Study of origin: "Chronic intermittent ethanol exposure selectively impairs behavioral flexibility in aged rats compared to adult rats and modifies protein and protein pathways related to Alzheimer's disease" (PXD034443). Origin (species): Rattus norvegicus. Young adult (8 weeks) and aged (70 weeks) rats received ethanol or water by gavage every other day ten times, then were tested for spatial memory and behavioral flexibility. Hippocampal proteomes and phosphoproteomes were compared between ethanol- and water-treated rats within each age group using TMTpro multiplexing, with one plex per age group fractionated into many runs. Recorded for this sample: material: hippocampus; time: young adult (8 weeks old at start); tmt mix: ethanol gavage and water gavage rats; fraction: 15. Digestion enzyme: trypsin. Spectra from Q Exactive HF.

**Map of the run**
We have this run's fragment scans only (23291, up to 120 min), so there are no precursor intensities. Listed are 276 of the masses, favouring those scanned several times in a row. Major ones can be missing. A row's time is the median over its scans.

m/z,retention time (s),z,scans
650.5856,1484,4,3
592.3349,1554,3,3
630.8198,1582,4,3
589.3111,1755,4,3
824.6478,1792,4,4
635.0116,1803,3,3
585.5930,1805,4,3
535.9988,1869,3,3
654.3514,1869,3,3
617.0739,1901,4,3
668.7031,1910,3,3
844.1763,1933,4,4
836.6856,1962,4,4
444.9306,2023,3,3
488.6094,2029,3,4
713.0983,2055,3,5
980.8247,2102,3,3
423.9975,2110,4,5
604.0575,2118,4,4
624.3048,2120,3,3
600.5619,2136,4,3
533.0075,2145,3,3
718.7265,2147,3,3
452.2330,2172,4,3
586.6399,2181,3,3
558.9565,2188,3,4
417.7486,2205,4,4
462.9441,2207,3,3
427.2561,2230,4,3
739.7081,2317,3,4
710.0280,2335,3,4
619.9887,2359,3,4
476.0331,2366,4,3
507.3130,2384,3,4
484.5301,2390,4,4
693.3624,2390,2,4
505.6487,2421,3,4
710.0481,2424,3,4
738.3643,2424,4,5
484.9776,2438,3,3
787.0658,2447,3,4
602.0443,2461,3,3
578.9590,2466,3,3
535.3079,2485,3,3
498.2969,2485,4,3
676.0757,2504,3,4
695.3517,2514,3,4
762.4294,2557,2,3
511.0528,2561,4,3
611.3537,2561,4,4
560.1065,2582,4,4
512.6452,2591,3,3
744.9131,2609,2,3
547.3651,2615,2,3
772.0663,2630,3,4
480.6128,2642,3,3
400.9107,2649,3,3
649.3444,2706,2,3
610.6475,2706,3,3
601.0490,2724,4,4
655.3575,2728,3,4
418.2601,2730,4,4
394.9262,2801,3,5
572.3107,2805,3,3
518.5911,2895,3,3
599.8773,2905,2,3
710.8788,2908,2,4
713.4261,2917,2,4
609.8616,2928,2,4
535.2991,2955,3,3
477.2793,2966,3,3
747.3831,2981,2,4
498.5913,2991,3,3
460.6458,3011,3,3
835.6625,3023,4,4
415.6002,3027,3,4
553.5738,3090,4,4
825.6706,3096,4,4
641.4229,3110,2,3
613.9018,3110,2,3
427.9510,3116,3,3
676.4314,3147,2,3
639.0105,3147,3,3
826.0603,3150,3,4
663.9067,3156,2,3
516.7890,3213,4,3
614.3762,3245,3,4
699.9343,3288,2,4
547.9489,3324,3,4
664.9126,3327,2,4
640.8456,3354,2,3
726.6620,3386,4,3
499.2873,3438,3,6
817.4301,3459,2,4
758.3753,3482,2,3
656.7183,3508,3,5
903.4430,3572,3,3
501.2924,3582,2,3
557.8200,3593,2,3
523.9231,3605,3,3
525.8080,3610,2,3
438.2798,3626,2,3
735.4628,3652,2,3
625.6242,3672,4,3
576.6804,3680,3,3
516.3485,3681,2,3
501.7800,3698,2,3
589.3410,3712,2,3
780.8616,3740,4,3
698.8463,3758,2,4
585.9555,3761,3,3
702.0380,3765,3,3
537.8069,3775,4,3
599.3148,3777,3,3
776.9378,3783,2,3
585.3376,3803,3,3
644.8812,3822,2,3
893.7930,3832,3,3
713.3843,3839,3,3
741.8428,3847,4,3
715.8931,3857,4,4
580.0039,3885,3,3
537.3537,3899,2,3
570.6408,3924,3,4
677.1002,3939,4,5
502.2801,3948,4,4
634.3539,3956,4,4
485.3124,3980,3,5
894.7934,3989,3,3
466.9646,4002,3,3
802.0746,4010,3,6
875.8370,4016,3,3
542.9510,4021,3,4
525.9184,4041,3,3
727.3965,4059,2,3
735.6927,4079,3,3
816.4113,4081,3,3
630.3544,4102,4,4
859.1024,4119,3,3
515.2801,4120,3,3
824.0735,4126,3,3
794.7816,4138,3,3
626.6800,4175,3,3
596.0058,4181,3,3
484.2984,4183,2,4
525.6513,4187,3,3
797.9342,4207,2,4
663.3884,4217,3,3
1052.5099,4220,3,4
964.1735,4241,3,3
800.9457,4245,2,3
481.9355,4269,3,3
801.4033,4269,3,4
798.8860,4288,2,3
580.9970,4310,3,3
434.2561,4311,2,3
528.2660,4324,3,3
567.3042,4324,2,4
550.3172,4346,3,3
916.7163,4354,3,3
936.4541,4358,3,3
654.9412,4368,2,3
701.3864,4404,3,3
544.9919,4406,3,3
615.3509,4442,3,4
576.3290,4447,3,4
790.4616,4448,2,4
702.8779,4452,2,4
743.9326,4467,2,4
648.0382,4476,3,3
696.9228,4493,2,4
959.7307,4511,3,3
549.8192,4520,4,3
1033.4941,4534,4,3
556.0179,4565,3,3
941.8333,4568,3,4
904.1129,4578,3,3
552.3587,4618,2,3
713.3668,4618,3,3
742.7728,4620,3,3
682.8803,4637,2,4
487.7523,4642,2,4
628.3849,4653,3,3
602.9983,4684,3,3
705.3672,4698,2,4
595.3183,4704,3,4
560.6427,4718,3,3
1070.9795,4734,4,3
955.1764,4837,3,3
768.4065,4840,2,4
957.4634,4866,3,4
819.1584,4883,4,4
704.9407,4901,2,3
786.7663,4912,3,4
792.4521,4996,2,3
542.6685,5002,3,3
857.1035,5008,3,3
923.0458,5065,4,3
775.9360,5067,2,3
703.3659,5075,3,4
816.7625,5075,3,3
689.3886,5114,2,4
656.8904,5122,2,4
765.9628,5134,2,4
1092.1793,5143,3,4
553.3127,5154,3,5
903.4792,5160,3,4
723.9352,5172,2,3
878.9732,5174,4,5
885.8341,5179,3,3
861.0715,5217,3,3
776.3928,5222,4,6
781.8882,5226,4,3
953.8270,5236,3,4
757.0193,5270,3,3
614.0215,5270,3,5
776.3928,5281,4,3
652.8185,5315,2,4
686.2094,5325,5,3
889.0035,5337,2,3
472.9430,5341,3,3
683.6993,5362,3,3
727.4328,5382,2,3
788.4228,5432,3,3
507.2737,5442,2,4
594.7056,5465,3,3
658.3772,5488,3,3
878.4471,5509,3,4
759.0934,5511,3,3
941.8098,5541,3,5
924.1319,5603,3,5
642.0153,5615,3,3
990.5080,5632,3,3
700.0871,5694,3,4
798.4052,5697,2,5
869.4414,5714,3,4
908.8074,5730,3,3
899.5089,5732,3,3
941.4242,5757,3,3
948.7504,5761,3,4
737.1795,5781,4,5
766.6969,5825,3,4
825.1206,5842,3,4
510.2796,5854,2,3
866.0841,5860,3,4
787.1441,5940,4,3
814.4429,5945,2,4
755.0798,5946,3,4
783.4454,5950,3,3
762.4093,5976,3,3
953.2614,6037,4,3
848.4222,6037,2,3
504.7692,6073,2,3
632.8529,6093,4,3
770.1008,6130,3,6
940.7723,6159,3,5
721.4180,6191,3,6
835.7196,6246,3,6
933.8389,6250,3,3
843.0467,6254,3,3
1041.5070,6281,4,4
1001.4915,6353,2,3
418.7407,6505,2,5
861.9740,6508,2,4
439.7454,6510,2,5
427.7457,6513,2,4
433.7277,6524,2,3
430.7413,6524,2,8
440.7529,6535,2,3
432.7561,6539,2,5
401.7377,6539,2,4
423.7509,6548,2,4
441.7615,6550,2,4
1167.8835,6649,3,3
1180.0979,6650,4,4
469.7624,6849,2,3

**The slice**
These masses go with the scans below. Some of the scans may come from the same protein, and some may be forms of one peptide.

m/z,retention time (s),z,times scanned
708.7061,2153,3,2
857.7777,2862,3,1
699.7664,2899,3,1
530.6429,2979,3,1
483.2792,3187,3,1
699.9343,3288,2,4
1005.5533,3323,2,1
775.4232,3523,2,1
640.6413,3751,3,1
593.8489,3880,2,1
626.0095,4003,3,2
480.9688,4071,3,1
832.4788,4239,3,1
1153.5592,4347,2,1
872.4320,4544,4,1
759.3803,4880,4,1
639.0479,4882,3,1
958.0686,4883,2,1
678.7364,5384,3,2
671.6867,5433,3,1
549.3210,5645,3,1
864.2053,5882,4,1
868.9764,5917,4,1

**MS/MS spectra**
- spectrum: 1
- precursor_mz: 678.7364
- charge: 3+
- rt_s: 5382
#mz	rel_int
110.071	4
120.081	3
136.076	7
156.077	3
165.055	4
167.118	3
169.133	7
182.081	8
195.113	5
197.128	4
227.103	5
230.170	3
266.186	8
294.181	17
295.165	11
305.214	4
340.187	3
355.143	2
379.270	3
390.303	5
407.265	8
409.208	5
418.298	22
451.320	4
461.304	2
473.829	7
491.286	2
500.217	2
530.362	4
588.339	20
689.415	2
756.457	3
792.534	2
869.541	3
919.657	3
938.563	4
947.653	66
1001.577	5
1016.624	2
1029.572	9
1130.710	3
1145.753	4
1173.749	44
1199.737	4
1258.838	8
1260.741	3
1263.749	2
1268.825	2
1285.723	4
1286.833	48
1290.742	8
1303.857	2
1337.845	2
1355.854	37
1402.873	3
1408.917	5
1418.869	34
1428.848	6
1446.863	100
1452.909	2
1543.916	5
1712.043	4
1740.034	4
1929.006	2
Match: (tmtpro)-LPK(tmtpro)PELC(cam)PPVLY
Estimated probability: 0.99
Fragment assignments: y1 = 182.081; y2 = 295.165; y4 = 491.286; y5 = 588.339; b1 = 418.298; b3 = 947.653; b5 = 1173.749; b6 = 1286.833; b7 = 1446.863; b8 = 1543.916; b10 = 1740.034; b6-H2O = 1268.825; b7-H2O = 1428.848; a1 = 390.303; a3 = 919.657; a5 = 1145.753; a6 = 1258.838; a7 = 1418.869; a10 = 1712.043; internal PP-CO = 167.118; internal PV-CO = 169.133; internal PP = 195.113; internal PV = 197.128; internal PE = 227.103; internal PPV = 294.181; internal PEL = 340.187; internal C(cam)PP = 355.143; internal PPVL = 407.265; internal PELC(cam) = 500.217; internal PK(tmtpro) = 530.362; internal PK(tmtpro)PE = 756.457; internal PK(tmtpro)PEL = 869.541; internal PK(tmtpro)PELC(cam) = 1029.572; Imm-Y = 136.076; whole tag = 305.214

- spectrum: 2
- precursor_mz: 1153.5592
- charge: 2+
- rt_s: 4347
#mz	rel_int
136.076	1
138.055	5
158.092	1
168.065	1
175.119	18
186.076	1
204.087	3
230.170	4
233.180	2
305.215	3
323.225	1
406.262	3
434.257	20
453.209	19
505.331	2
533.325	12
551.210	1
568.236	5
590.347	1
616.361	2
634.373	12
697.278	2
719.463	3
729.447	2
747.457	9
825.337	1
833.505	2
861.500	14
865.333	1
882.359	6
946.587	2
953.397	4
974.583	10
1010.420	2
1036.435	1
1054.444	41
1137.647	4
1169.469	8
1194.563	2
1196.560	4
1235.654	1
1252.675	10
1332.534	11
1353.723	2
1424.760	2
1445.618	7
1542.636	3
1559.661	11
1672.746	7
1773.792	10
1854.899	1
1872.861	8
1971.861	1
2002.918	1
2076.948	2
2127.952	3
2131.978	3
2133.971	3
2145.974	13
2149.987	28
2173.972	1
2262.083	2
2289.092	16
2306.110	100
Match: (tmtpro)-EVTLNLYDTAGQEDYDR
Estimated probability: 0.99
Fragment assignments: y1 = 175.119; y3 = 453.209; y4 = 568.236; y5 = 697.278; y6 = 825.337; y7 = 882.359; y8 = 953.397; y9 = 1054.444; y10 = 1169.469; y11 = 1332.534; y12 = 1445.618; y13 = 1559.661; y14 = 1672.746; y15 = 1773.792; y16 = 1872.861; b1 = 434.257; b2 = 533.325; b3 = 634.373; b4 = 747.457; b5 = 861.500; b6 = 974.583; b7 = 1137.647; b8 = 1252.675; b9 = 1353.723; b10 = 1424.760; y1-NH3 = 158.092; y4-NH3 = 551.210; y7-NH3 = 865.333; y9-H2O = 1036.435; y13-NH3 = 1542.636; b3-H2O = 616.361; b4-H2O = 729.447; b8-NH3 = 1235.654; a1 = 406.262; a2 = 505.331; a4 = 719.463; a5 = 833.505; a6 = 946.587; prec = 2306.110; Imm-Y = 136.076; whole tag = 305.215

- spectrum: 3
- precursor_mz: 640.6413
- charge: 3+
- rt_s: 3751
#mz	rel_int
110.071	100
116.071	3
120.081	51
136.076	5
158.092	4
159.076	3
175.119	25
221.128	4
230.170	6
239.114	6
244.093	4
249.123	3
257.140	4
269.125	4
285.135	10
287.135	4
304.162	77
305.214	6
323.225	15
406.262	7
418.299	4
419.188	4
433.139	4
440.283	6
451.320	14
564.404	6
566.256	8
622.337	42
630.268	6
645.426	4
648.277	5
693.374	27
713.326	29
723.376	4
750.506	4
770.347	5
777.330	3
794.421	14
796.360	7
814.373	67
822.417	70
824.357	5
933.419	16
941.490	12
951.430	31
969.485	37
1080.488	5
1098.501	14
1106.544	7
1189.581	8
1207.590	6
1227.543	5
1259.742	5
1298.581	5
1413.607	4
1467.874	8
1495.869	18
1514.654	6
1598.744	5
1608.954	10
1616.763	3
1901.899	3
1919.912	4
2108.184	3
Match: (tmtpro)-TTDAEFHTFFDER
Estimated probability: 0.99
Fragment assignments: y1 = 175.119; y2 = 304.162; y3 = 419.188; y4 = 566.256; y5 = 713.326; y6 = 814.373; y7 = 951.430; y8 = 1098.501; y9 = 1227.543; y10 = 1298.581; y11 = 1413.607; y12 = 1514.654; b1 = 406.262; b3 = 622.337; b4 = 693.374; b5 = 822.417; b6 = 969.485; b7 = 1106.544; b8 = 1207.590; b11 = 1616.763; y1-NH3 = 158.092; y2-NH3 = 287.135; y6-H2O = 796.360; y7-H2O = 933.419; y8-H2O = 1080.488; b8-H2O = 1189.581; b11-H2O = 1598.744; a5 = 794.421; a6 = 941.490; prec = 1919.912; internal TF-CO = 221.128; internal HT = 239.114; internal TF = 249.123; internal FH-CO = 257.140; internal FH = 285.135; Imm-H = 110.071; Imm-F = 120.081; whole tag = 305.214

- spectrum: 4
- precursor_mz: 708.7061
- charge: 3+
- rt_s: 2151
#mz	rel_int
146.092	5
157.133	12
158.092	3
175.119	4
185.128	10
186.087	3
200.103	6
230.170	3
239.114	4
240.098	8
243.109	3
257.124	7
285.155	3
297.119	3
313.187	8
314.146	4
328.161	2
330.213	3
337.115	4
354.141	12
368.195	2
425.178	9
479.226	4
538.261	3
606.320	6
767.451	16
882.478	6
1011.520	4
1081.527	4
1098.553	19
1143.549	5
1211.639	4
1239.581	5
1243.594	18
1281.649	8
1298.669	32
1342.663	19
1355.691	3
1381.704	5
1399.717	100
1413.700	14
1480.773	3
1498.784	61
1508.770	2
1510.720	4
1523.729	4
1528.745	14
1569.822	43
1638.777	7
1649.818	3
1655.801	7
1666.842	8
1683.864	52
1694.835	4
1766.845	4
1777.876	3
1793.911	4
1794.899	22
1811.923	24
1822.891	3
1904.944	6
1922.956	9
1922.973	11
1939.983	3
Match: LAQQNAVTSLSEDC(cam)K(tmtpro)R
Estimated probability: 0.99
Fragment assignments: y1 = 175.119; y3 = 767.451; y4 = 882.478; y5 = 1011.520; y6 = 1098.553; y7 = 1211.639; y7^2 = 606.320; y8 = 1298.669; y9 = 1399.717; y10 = 1498.784; y11 = 1569.822; y12 = 1683.864; y13 = 1811.923; y14 = 1939.983; b2 = 185.128; b3 = 313.187; y1-NH3 = 158.092; y6-NH3 = 1081.527; y8-NH3 = 1281.649; y9-H2O = 1381.704; y10-H2O = 1480.773; y12-NH3 = 1666.842; y13-H2O = 1793.911; y13-NH3 = 1794.899; y14-NH3 = 1922.956; b5-NH3 = 538.261; a2 = 157.133; internal NA = 186.087; internal AQ = 200.103; internal QN = 243.109; internal QQ = 257.124; internal NAV = 285.155; internal QNA = 314.146; internal AQQ = 328.161

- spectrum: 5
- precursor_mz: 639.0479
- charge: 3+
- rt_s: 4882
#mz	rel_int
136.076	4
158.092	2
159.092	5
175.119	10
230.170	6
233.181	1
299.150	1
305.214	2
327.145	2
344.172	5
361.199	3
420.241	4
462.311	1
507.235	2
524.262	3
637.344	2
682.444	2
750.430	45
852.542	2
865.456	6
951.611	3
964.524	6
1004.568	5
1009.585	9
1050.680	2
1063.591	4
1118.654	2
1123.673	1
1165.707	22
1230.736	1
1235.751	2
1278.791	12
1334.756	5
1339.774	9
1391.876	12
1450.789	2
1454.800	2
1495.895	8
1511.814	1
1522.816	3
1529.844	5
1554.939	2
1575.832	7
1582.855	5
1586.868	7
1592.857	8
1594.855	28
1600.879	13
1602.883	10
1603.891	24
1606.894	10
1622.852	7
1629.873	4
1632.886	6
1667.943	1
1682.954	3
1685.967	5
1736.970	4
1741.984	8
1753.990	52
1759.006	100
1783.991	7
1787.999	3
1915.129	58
Match: (tmtpro)-DK(tmtpro)VVDLLYWR
Estimated probability: 0.99
Fragment assignments: y1 = 175.119; y2 = 361.199; y3 = 524.262; y4 = 637.344; y5 = 750.430; y6 = 865.456; y7 = 964.524; y8 = 1063.591; y9 = 1495.895; b1 = 420.241; b2 = 852.542; b3 = 951.611; b4 = 1050.680; b5 = 1165.707; b6 = 1278.791; b7 = 1391.876; b8 = 1554.939; y1-NH3 = 158.092; y2-NH3 = 344.172; y3-NH3 = 507.235; prec = 1915.129; Imm-Y = 136.076; Imm-W = 159.092; whole tag = 305.214

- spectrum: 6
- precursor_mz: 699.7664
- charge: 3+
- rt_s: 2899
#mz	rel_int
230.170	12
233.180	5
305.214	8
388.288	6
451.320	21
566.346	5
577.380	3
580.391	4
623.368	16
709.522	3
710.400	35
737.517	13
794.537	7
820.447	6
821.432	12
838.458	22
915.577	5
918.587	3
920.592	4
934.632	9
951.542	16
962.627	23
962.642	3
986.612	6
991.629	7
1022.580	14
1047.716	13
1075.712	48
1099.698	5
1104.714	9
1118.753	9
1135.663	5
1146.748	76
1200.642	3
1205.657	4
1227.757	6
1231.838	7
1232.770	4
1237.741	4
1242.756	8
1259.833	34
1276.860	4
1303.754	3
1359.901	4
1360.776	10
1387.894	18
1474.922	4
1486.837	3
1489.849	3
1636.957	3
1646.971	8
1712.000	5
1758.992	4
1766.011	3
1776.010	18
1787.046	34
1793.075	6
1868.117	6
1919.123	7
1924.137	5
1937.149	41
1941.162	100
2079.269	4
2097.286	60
Match: (tmtpro)-K(tmtpro)GPALAIQSGDK(tmtpro)
Estimated probability: 0.99
Fragment assignments: y1 = 451.320; y2 = 566.346; y3 = 623.368; y4 = 710.400; y5 = 838.458; y6 = 951.542; y7 = 1022.580; y8 = 1135.663; y10 = 1303.754; y11 = 1360.776; b1 = 737.517; b2 = 794.537; b4 = 962.627; b5 = 1075.712; b6 = 1146.748; b7 = 1259.833; b8 = 1387.894; b9 = 1474.922; b11 = 1646.971; y5-H2O = 820.447; y5-NH3 = 821.432; a1 = 709.522; a4 = 934.632; a5 = 1047.716; a6 = 1118.753; a7 = 1231.838; a8 = 1359.901; prec = 2097.286; whole tag = 305.214

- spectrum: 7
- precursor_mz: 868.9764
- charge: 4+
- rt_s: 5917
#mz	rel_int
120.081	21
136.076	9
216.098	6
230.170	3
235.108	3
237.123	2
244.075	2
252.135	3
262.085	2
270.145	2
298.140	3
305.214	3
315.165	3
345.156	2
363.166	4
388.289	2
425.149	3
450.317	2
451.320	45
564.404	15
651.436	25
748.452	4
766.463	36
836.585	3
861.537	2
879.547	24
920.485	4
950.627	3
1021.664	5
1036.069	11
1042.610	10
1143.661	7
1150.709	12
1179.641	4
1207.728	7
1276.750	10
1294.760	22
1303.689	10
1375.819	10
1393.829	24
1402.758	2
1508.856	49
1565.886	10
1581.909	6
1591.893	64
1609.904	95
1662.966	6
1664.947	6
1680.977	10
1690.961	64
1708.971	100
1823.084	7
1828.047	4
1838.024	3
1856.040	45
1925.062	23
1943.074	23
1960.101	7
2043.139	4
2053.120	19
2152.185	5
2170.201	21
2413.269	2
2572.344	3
Match: (tmtpro)-K(tmtpro)VNAEGSVDTVFSQVC(cam)TYLDSLK(tmtpro)
Estimated probability: 0.99
Fragment assignments: y1 = 451.320; y2 = 564.404; y3 = 651.436; y4 = 766.463; y5 = 879.547; y6 = 1042.610; y7 = 1143.661; y8 = 1303.689; y9 = 1402.758; b2 = 836.585; b3 = 950.627; b4 = 1021.664; b5 = 1150.709; b6 = 1207.728; b7 = 1294.760; b8 = 1393.829; b9 = 1508.856; b10 = 1609.904; b11 = 1708.971; b12 = 1856.040; b13 = 1943.074; b14^2 = 1036.069; b15 = 2170.201; y4-H2O = 748.452; y5-H2O = 861.537; b7-H2O = 1276.750; b8-H2O = 1375.819; b10-H2O = 1591.893; b11-H2O = 1690.961; b12-H2O = 1838.024; b13-H2O = 1925.062; b14-H2O = 2053.120; b15-H2O = 2152.185; b17-H2O = 2413.269; a10 = 1581.909; a11 = 1680.977; a12 = 1828.047; internal SQ = 216.098; internal FS = 235.108; internal C(cam)T-H2O = 244.075; internal C(cam)T = 262.085; internal SQV = 315.165; internal FSQ-H2O = 345.156; internal FSQ = 363.166; internal C(cam)TY = 425.149; Imm-F = 120.081; Imm-Y = 136.076; whole tag = 305.214

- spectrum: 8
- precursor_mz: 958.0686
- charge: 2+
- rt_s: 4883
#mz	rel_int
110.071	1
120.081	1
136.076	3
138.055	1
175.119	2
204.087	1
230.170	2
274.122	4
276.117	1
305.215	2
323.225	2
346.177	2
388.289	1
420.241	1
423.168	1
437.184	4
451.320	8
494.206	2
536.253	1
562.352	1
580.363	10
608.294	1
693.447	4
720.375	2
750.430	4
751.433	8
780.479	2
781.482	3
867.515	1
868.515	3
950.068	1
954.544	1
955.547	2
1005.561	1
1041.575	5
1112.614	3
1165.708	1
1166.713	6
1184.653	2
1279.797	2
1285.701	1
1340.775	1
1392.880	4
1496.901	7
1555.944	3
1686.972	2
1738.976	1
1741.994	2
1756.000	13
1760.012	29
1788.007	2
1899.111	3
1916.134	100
The same neutral mass as scan 5, at another charge and at about the same time. Recurring here: scan 5's b1, b5, y1 and y5.
Match: (tmtpro)-DK(tmtpro)VVDLLYWR
Estimated probability: 0.90
Fragment assignments: y1 = 175.119; y5 = 750.430; b1 = 420.241; b5 = 1165.708; Imm-Y = 136.076; whole tag = 305.215

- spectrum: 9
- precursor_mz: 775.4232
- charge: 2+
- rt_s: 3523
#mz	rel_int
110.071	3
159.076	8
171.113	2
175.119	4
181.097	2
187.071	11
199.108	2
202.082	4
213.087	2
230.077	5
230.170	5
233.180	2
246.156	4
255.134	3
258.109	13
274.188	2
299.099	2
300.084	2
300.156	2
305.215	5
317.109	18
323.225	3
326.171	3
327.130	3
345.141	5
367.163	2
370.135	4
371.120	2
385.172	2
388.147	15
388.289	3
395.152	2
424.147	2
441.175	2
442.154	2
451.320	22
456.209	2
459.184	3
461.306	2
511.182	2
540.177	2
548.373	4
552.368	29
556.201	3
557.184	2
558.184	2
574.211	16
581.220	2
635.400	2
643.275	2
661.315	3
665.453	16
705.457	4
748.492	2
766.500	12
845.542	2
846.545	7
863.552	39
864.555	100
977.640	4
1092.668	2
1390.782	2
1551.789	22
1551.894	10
Match: DAASNDIPTLTK(tmtpro)
Estimated probability: 0.99
Fragment assignments: y1 = 451.320; y2 = 552.368; y3 = 665.453; y4 = 766.500; y5 = 863.552; b2 = 187.071; b3 = 258.109; b4 = 345.141; b5 = 459.184; b6 = 574.211; y4-H2O = 748.492; y5-H2O = 845.542; b4-H2O = 327.130; b5-H2O = 441.175; b5-NH3 = 442.154; b6-H2O = 556.201; b6-NH3 = 557.184; a2 = 159.076; internal PT-CO = 171.113; internal PT-H2O = 181.097; internal PT = 199.108; internal SN = 202.082; internal ND = 230.077; internal SND-H2O = 299.099; internal SND = 317.109; internal DIP = 326.171; internal ASND = 388.147; whole tag = 305.215

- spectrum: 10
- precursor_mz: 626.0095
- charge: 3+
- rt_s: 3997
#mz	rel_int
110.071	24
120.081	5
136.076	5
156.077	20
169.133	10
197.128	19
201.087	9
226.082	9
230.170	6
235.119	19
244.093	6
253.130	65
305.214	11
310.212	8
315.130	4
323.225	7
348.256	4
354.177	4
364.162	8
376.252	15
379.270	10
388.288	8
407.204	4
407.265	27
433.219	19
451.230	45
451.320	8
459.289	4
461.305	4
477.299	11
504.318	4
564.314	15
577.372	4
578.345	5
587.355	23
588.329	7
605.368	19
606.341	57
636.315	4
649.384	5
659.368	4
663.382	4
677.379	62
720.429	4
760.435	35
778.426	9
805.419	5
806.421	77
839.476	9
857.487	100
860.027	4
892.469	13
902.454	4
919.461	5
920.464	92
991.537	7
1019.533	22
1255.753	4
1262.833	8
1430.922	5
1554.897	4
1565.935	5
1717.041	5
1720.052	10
Match: (tmtpro)-ATEAENVPPVIPTPH
Estimated probability: 0.99
Fragment assignments: y1 = 156.077; y2 = 253.130; y3 = 354.177; y4 = 451.230; y5 = 564.314; y6 = 663.382; y7 = 760.435; y8 = 857.487; b1 = 376.252; b2 = 477.299; b3 = 606.341; b4 = 677.379; b5 = 806.421; b6 = 920.464; b7 = 1019.533; y2-H2O = 235.119; y4-H2O = 433.219; y8-H2O = 839.476; b2-H2O = 459.289; b3-H2O = 588.329; b4-H2O = 659.368; b6-H2O = 902.454; a1 = 348.256; a3 = 578.345; a4 = 649.384; a5 = 778.426; a6 = 892.469; a7 = 991.537; internal VP-CO = 169.133; internal VP = 197.128; internal EA = 201.087; internal EN-H2O = 226.082; internal EN = 244.093; internal PVI = 310.212; internal AEN = 315.130; internal PPVI = 407.265; internal PPVIP = 504.318; internal PPVIPT = 605.368; Imm-H = 110.071; whole tag = 305.214

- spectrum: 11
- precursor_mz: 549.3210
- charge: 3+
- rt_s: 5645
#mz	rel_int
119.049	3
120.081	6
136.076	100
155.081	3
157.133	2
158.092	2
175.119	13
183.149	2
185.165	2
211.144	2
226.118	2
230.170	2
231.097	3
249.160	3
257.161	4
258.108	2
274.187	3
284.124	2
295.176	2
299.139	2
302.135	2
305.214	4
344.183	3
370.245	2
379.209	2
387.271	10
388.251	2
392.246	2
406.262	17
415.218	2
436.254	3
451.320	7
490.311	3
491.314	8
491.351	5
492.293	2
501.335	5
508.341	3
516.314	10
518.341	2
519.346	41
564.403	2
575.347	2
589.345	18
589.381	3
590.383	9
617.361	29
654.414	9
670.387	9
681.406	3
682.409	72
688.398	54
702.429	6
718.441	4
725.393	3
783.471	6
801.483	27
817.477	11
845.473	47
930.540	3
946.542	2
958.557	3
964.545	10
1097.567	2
Match: (tmtpro)-TIYYLATELVR
Estimated probability: 0.99
Fragment assignments: y1 = 175.119; y2 = 274.187; y3 = 387.271; y4 = 516.314; y5 = 617.361; y6 = 688.398; y7 = 801.483; y8 = 964.545; b1 = 406.262; b2 = 519.346; b3 = 682.409; b4 = 845.473; b5 = 958.557; y1-NH3 = 158.092; y2-NH3 = 257.161; y3-NH3 = 370.245; y6-H2O = 670.387; y7-H2O = 783.471; y8-H2O = 946.542; b2-H2O = 501.335; a2 = 491.351; a3 = 654.414; a4 = 817.477; internal TE = 231.097; internal ATE-H2O = 284.124; internal ATE = 302.135; internal TEL = 344.183; internal LATE = 415.218; Imm-Y = 136.076; whole tag = 305.214

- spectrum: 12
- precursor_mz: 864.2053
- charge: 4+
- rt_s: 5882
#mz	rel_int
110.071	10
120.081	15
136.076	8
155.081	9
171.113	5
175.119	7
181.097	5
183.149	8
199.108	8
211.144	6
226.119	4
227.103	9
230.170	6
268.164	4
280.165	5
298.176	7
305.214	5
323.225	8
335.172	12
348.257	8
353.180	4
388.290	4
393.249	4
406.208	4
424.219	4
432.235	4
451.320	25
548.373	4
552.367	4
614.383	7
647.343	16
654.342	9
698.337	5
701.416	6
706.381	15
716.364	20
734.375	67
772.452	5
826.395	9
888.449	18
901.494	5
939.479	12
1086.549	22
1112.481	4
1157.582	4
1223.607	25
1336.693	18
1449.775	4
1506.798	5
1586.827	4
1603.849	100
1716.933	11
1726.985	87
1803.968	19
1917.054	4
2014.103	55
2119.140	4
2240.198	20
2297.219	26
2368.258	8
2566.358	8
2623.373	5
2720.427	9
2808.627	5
Match: (tmtpro)-GGGGGGSPGPTAGPEPLSLPGILHFIQHEWAR
Estimated probability: 0.99
Fragment assignments: y1 = 175.119; y3 = 432.235; y5 = 698.337; y6 = 826.395; y7 = 939.479; y9 = 1223.607; y10 = 1336.693; y11 = 1449.775; y12 = 1506.798; y13 = 1603.849; y14 = 1716.933; y15 = 1803.968; y16 = 1917.054; y17 = 2014.103; y19 = 2240.198; y20 = 2297.219; y23 = 2566.358; y24 = 2623.373; y25 = 2720.427; b6 = 647.343; b7 = 734.375; b9 = 888.449; b11 = 1086.549; b12 = 1157.582; b24 = 2368.258; y13-NH3 = 1586.827; b7-H2O = 716.364; a7 = 706.381; internal PG = 155.081; internal GI = 171.113; internal PT-H2O = 181.097; internal PL-CO = 183.149; internal PT = 199.108; internal PL = 211.144; internal AGP = 226.119; internal PE = 227.103; internal LPG = 268.164; internal PLS-H2O = 280.165; internal PLS = 298.176; internal PGPT = 353.180; internal PGPTA = 424.219; Imm-H = 110.071; Imm-F = 120.081; whole tag = 305.214

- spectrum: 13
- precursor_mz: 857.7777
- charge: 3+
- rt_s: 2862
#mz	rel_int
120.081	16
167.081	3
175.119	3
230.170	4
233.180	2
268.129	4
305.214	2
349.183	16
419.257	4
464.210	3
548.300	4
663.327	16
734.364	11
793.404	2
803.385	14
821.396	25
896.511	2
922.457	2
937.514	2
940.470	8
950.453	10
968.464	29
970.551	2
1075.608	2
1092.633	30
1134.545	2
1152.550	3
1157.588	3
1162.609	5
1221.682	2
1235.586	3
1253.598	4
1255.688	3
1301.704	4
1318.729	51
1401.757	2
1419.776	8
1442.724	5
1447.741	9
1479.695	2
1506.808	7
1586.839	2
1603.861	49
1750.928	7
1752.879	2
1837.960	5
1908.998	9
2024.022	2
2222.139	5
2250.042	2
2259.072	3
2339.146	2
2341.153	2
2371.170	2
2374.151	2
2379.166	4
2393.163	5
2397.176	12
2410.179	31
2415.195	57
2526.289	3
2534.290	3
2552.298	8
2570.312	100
Match: (tmtpro)-NEDASFPSTPEPVK(tmtpro)DSSR
Estimated probability: 0.99
Fragment assignments: y1 = 175.119; y3 = 349.183; y4 = 464.210; y5 = 896.511; y7 = 1092.633; y8 = 1221.682; y9 = 1318.729; y10 = 1419.776; y11 = 1506.808; y12 = 1603.861; y13 = 1750.928; y14 = 1837.960; y15 = 1908.998; y16 = 2024.022; b1 = 419.257; b2 = 548.300; b3 = 663.327; b4 = 734.364; b5 = 821.396; b6 = 968.464; b8 = 1152.550; b9 = 1253.598; b11 = 1479.695; y7-NH3 = 1075.608; y9-NH3 = 1301.704; y10-H2O = 1401.757; y12-NH3 = 1586.839; b5-H2O = 803.385; b6-H2O = 950.453; b8-H2O = 1134.545; b9-H2O = 1235.586; a5 = 793.404; a6 = 940.470; internal PEPVK(tmtpro)D = 970.551; Imm-F = 120.081; whole tag = 305.214

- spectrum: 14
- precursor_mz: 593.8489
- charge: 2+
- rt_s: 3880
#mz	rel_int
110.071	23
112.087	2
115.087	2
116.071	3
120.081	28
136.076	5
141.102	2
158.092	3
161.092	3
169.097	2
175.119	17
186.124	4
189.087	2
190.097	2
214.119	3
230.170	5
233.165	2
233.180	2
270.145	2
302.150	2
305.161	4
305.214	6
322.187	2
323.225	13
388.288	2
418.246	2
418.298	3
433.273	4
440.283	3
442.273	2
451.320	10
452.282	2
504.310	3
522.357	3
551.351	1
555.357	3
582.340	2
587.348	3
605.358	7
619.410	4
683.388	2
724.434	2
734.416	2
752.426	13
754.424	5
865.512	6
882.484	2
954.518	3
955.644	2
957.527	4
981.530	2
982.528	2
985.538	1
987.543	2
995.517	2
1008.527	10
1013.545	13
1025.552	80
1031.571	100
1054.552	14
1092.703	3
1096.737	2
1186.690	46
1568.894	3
Match: (tmtpro)-QATFLFR
Estimated probability: 0.99
Fragment assignments: y1 = 175.119; y2 = 322.187; y4 = 582.340; y5 = 683.388; y6 = 754.424; b1 = 433.273; b2 = 504.310; b3 = 605.358; b4 = 752.426; b5 = 865.512; y1-NH3 = 158.092; y2-NH3 = 305.161; y3-NH3 = 418.246; b3-H2O = 587.348; b4-H2O = 734.416; a4 = 724.434; prec = 1186.690; Imm-R-NH3 = 112.087; Imm-F = 120.081; whole tag = 305.214

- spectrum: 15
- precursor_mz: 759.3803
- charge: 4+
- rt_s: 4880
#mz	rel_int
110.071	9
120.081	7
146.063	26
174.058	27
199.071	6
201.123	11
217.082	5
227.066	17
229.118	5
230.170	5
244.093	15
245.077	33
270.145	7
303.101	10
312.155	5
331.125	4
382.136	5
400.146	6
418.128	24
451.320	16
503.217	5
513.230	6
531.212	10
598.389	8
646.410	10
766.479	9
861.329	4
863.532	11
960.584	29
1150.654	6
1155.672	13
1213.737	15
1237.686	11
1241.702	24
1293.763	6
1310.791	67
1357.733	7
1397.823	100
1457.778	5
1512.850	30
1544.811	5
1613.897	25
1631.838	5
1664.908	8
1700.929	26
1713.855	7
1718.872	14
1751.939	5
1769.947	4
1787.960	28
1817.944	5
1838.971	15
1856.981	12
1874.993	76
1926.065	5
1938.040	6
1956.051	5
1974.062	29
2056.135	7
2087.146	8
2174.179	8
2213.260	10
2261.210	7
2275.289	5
Match: (ac)-MEDIDQSSLVSSSTDSPPRPPPAFK(tmtpro)
Estimated probability: 0.99
Fragment assignments: y1 = 451.320; y2 = 598.389; y4 = 766.479; y5 = 863.532; y6 = 960.584; y8 = 1213.737; y9 = 1310.791; y10 = 1397.823; y11 = 1512.850; y12 = 1613.897; y13 = 1700.929; y14 = 1787.960; y15 = 1874.993; y16 = 1974.062; y17 = 2087.146; y18 = 2174.179; y19 = 2261.210; b1 = 174.058; b2 = 303.101; b3 = 418.128; b4 = 531.212; b7 = 861.329; y9-NH3 = 1293.763; y14-H2O = 1769.947; y15-H2O = 1856.981; y16-H2O = 1956.051; a1 = 146.063; a4 = 503.217; internal TD-H2O = 199.071; internal SL = 201.123; internal TD = 217.082; internal ED-H2O = 227.066; internal DI = 229.118; internal DQ = 244.093; internal ED = 245.077; internal DQS = 331.125; Imm-F = 120.081

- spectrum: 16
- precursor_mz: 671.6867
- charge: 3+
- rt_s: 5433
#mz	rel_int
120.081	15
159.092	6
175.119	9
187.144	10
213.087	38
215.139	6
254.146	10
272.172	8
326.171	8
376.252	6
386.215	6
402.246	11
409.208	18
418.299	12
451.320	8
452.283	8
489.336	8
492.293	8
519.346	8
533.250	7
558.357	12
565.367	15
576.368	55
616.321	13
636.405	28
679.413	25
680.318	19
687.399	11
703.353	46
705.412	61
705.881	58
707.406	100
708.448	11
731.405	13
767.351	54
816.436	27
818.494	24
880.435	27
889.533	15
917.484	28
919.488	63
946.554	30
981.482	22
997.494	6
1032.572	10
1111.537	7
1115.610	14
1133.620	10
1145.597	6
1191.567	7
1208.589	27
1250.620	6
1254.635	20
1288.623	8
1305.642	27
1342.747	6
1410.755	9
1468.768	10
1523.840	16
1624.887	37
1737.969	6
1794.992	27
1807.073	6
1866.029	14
Match: (tmtpro)-LTGMPDLTLSFM(ox)NPR
Estimated probability: 0.99
Fragment assignments: y1 = 175.119; y2 = 272.172; y3 = 386.215; y4 = 533.250; y5 = 680.318; y6 = 767.351; y7 = 880.435; y8 = 981.482; b1 = 418.299; b2 = 519.346; b3 = 576.368; b4 = 707.406; b6 = 919.488; b7 = 1032.572; b8 = 1133.620; y5-CH4SO = 616.321; y6-CH4SO = 703.353; y7-CH4SO = 816.436; y8-CH4SO = 917.484; y10-CH4SO = 1145.597; b3-H2O = 558.357; b8-H2O = 1115.610; a4 = 679.413; internal PDL = 326.171; Imm-F = 120.081

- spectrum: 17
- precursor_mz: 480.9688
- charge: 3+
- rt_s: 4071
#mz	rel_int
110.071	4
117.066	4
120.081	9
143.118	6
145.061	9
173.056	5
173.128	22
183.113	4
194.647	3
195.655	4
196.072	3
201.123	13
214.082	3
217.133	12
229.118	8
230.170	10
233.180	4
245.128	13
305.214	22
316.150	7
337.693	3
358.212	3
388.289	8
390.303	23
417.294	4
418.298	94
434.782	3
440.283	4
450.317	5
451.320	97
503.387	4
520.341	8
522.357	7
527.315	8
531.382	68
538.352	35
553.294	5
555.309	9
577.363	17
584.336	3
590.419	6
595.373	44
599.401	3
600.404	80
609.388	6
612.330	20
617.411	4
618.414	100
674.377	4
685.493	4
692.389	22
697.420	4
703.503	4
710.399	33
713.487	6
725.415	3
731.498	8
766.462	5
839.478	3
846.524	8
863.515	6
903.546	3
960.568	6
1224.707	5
Match: (tmtpro)-IISLDGSK(tmtpro)
Estimated probability: 0.99
Fragment assignments: y1 = 451.320; y2 = 538.352; y3 = 595.373; y4 = 710.399; b1 = 418.298; b2 = 531.382; b3 = 618.414; b4 = 731.498; b5 = 846.524; b6 = 903.546; y2-H2O = 520.341; y3-H2O = 577.363; y4-H2O = 692.389; b3-H2O = 600.404; b4-H2O = 713.487; a1 = 390.303; a2 = 503.387; a3 = 590.419; a4 = 703.503; internal GS-CO = 117.066; internal GS = 145.061; internal DG = 173.056; internal IS-CO = 173.128; internal IS-H2O = 183.113; internal IS = 201.123; internal LD = 229.118; internal SLD = 316.150; whole tag = 305.214

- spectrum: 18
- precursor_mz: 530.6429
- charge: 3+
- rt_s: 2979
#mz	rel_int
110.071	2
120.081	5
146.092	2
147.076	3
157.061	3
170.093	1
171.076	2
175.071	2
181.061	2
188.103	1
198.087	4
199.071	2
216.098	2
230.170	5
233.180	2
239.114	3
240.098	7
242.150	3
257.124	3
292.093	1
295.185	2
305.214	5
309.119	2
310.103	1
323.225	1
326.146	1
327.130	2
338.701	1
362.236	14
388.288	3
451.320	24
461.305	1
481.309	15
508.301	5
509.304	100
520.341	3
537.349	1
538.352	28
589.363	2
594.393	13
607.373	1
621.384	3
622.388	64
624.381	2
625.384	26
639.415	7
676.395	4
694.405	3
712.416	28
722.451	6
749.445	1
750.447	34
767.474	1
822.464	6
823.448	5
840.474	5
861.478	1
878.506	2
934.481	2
Match: (tmtpro)-GFLQQSSSK(tmtpro)
Estimated probability: 0.99
Fragment assignments: y1 = 451.320; y2 = 538.352; y3 = 625.384; y4 = 712.416; y5 = 840.474; b1 = 362.236; b2 = 509.304; b3 = 622.388; b4 = 750.447; b5 = 878.506; y2-H2O = 520.341; y3-H2O = 607.373; y4-H2O = 694.405; y5-H2O = 822.464; y5-NH3 = 823.448; b5-NH3 = 861.478; a2 = 481.309; a3 = 594.393; a4 = 722.451; internal SS-CO = 147.076; internal SS-H2O = 157.061; internal SS = 175.071; internal QS-CO = 188.103; internal QS-H2O = 198.087; internal QS = 216.098; internal LQ = 242.150; internal QQ = 257.124; Imm-F = 120.081; whole tag = 305.214

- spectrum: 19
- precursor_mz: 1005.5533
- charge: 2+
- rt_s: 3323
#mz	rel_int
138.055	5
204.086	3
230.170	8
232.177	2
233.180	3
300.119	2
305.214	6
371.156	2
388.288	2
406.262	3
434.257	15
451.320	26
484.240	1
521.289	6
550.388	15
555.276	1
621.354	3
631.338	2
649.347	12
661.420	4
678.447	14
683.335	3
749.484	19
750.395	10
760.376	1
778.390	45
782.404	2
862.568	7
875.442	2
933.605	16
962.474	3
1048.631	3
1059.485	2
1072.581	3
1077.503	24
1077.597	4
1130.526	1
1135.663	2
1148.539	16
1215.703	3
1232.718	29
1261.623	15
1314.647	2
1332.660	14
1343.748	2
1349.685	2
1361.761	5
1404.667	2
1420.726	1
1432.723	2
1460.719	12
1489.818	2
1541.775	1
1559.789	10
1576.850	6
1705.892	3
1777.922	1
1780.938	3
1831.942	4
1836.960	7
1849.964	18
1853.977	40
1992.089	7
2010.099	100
Match: (tmtpro)-ESQEPSDALAQVK(tmtpro)
Estimated probability: 0.99
Fragment assignments: y1 = 451.320; y2 = 550.388; y3 = 678.447; y4 = 749.484; y5 = 862.568; y6 = 933.605; y7 = 1048.631; y8 = 1135.663; y9 = 1232.718; y10 = 1361.761; y11 = 1489.818; y12 = 1576.850; b1 = 434.257; b2 = 521.289; b3 = 649.347; b4 = 778.390; b5 = 875.442; b6 = 962.474; b7 = 1077.503; b8 = 1148.539; b9 = 1261.623; b10 = 1332.660; b11 = 1460.719; b12 = 1559.789; y3-NH3 = 661.420; y10-H2O = 1343.748; b3-H2O = 631.338; b4-H2O = 760.376; b7-H2O = 1059.485; b8-H2O = 1130.526; b10-H2O = 1314.647; b12-H2O = 1541.775; a1 = 406.262; a3 = 621.354; a4 = 750.395; a11 = 1432.723; prec = 2010.099; internal PSD = 300.119; internal PSDA = 371.156; internal PSDAL = 484.240; internal PSDALA = 555.276; whole tag = 305.214

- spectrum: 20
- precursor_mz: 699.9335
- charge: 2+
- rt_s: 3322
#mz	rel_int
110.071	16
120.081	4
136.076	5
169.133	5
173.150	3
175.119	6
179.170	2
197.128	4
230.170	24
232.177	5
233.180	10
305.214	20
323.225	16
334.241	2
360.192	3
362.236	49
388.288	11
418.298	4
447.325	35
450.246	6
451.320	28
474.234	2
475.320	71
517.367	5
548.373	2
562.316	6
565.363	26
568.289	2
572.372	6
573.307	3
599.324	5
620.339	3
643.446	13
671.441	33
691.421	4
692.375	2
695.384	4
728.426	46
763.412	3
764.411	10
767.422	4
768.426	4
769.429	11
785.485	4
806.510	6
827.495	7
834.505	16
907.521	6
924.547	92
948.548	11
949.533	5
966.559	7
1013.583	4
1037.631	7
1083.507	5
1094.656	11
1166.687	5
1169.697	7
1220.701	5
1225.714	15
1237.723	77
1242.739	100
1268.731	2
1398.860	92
Match: (tmtpro)-GLPVYNK(tmtpro)
Estimated probability: 0.99
Fragment assignments: y1 = 451.320; y2 = 565.363; y3 = 728.426; y4 = 827.495; y5 = 924.547; y6 = 1037.631; b1 = 362.236; b2 = 475.320; b3 = 572.372; b4 = 671.441; b5 = 834.505; b6 = 948.548; y5-NH3 = 907.521; a1 = 334.241; a2 = 447.325; a4 = 643.446; a5 = 806.510; prec-NH3^2 = 691.421; prec = 1398.860; internal PV-CO = 169.133; internal PV = 197.128; internal PVY = 360.192; internal PVYN = 474.234; Imm-Y = 136.076; whole tag = 305.214

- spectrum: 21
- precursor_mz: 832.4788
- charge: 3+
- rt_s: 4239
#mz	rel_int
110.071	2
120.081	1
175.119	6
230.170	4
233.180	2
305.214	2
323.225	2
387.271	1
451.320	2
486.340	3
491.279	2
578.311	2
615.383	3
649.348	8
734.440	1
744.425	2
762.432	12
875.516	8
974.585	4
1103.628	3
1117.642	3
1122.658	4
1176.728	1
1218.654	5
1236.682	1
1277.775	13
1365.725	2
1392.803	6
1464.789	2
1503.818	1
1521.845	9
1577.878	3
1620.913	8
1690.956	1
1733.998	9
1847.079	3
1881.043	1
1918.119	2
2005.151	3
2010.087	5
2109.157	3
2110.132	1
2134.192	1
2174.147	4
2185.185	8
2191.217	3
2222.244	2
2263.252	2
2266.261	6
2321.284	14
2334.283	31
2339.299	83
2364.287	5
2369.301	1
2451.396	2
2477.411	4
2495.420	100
Match: (tmtpro)-GESAILVEN(deam)TK(tmtpro)EEVIVR
Estimated probability: 0.99
Fragment assignments: y1 = 175.119; y3 = 387.271; y4 = 486.340; y5 = 615.383; y6 = 744.425; y7 = 1176.728; y8 = 1277.775; y9 = 1392.803; y10 = 1521.845; y11 = 1620.913; y12 = 1733.998; y13 = 1847.079; y14 = 1918.119; y15 = 2005.151; y16 = 2134.192; b2 = 491.279; b3 = 578.311; b4 = 649.348; b5 = 762.432; b6 = 875.516; b7 = 974.585; b8 = 1103.628; b9 = 1218.654; b12 = 1881.043; b13 = 2010.087; b14 = 2109.157; b15 = 2222.244; a5 = 734.440; prec = 2495.420; whole tag = 305.214

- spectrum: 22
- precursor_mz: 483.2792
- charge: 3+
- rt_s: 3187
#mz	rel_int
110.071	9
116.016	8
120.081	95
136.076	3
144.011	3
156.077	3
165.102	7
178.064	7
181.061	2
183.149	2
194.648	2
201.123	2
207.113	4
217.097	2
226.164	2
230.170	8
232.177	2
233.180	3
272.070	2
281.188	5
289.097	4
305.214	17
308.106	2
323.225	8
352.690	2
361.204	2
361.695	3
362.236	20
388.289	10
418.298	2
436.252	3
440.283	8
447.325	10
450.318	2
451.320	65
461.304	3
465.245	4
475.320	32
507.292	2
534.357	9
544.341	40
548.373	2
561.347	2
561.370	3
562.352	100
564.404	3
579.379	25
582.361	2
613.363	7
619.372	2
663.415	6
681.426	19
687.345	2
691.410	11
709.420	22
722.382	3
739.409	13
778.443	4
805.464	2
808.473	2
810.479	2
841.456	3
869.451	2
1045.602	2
Match: (tmtpro)-GISFC(cam)QK(tmtpro)
Estimated probability: 0.99
Fragment assignments: y1 = 451.320; y1^2 = 226.164; y2 = 579.379; y3 = 739.409; b1 = 362.236; b2 = 475.320; b3 = 562.352; b4 = 709.420; b5 = 869.451; y2-H2O = 561.370; y3-NH3 = 722.382; y3-NH3^2 = 361.695; b3-H2O = 544.341; b4-H2O = 691.410; a2 = 447.325; a3 = 534.357; a4 = 681.426; a5 = 841.456; internal IS = 201.123; internal C(cam)Q = 289.097; internal FC(cam) = 308.106; Imm-F = 120.081; whole tag = 305.214

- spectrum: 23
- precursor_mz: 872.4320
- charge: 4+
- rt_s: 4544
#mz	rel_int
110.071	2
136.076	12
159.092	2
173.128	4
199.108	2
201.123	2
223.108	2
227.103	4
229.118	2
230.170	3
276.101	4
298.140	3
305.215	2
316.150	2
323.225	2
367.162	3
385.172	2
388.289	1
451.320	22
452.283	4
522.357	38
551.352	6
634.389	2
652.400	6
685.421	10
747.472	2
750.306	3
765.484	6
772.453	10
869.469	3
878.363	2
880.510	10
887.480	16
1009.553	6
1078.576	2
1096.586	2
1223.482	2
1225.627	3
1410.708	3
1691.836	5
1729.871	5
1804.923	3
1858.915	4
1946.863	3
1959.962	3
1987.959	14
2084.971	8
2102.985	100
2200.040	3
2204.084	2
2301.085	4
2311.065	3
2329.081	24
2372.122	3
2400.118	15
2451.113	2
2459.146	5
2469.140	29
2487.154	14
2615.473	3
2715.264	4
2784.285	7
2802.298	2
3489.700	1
Match: (tmtpro)-FVTLDESEQGYREEDPEASIDSYAK(tmtpro)
Estimated probability: 0.99
Fragment assignments: y1 = 451.320; y2 = 522.357; y3 = 685.421; y4 = 772.453; y5 = 887.480; b1 = 452.283; b2 = 551.352; b3 = 652.400; b4 = 765.484; b5 = 880.510; b6 = 1009.553; b7 = 1096.586; b8 = 1225.627; b10 = 1410.708; b12 = 1729.871; b13 = 1858.915; b14 = 1987.959; b15 = 2102.985; b16 = 2200.040; b17 = 2329.081; b18 = 2400.118; b19 = 2487.154; b21 = 2715.264; b22 = 2802.298; y5-H2O = 869.469; b3-H2O = 634.389; b4-H2O = 747.472; b7-H2O = 1078.576; b15-H2O = 2084.971; b17-H2O = 2311.065; b19-H2O = 2469.140; b22-H2O = 2784.285; a14 = 1959.962; a17 = 2301.085; a18 = 2372.122; a19 = 2459.146; internal VT-CO = 173.128; internal PE-CO = 199.108; internal VT = 201.123; internal PE = 227.103; internal LD = 229.118; internal PEA = 298.140; internal SID = 316.150; internal PEAS = 385.172; Imm-Y = 136.076; whole tag = 305.215

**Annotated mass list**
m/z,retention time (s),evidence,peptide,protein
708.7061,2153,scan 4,LAQQNAVTSLSEDC(cam)K(tmtpro)R,Ptk2b
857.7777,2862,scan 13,(tmtpro)-NEDASFPSTPEPVK(tmtpro)DSSR,Rtn4
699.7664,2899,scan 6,(tmtpro)-K(tmtpro)GPALAIQSGDK(tmtpro),Rbm14
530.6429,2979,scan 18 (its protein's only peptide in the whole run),(tmtpro)-GFLQQSSSK(tmtpro),Slc38a3 (rests on one peptide)
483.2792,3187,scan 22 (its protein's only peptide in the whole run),(tmtpro)-GISFC(cam)QK(tmtpro),Gls2 (rests on one peptide)
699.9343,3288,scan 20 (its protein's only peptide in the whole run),(tmtpro)-GLPVYNK(tmtpro),Dda1 (rests on one peptide)
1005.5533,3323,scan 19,(tmtpro)-ESQEPSDALAQVK(tmtpro),a variant or close relative of Arfgef3
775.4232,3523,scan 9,DAASNDIPTLTK(tmtpro),Rtn4
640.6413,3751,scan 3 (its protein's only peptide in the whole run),(tmtpro)-TTDAEFHTFFDER,F2 (rests on one peptide)
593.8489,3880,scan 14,(tmtpro)-QATFLFR,Fyttd1
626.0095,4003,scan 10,(tmtpro)-ATEAENVPPVIPTPH,Ap3m2
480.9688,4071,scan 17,(tmtpro)-IISLDGSK(tmtpro),Homer1
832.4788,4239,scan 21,(tmtpro)-GESAILVEN(deam)TK(tmtpro)EEVIVR,Rtn4
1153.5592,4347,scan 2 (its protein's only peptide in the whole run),(tmtpro)-EVTLNLYDTAGQEDYDR,Rhof (rests on one peptide)
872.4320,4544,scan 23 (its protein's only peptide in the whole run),(tmtpro)-FVTLDESEQGYREEDPEASIDSYAK(tmtpro),Cpt1a (rests on one peptide)
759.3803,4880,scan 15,(ac)-MEDIDQSSLVSSSTDSPPRPPPAFK(tmtpro),Rtn4
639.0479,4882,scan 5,(tmtpro)-DK(tmtpro)VVDLLYWR,a variant or close relative of Rtn4
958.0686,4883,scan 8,(tmtpro)-DK(tmtpro)VVDLLYWR,a variant or close relative of Rtn4
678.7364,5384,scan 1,(tmtpro)-LPK(tmtpro)PELC(cam)PPVLY,Ptk2b
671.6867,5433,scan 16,(tmtpro)-LTGMPDLTLSFM(ox)NPR,Ap3m2
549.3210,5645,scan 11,(tmtpro)-TIYYLATELVR,Arfgef3
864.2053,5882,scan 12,(tmtpro)-GGGGGGSPGPTAGPEPLSLPGILHFIQHEWAR,Strn4
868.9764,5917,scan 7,(tmtpro)-K(tmtpro)VNAEGSVDTVFSQVC(cam)TYLDSLK(tmtpro),Ak1

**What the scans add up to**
- Scans 1 and 4: 2 peptides of Protein-tyrosine kinase 2-beta (Ptk2b, P70600). These scans cover residues 644-655 and 959-974 of its 1009 residues.
- Scans 5, 8, 9, 13, 15 and 21: 5 peptides of Reticulon-4 (Rtn4, Q9JK11) or of its close relatives.
- Scans 10 and 16: 2 peptides of AP-3 complex subunit mu-2 (Ap3m2, P53678). These scans cover residues 39-53 and 212-226 of its 418 residues.
- Scans 11 and 19: 2 peptides of ARFGEF family member 3 (Arfgef3, A0A8I5ZMK5) or of its close relatives.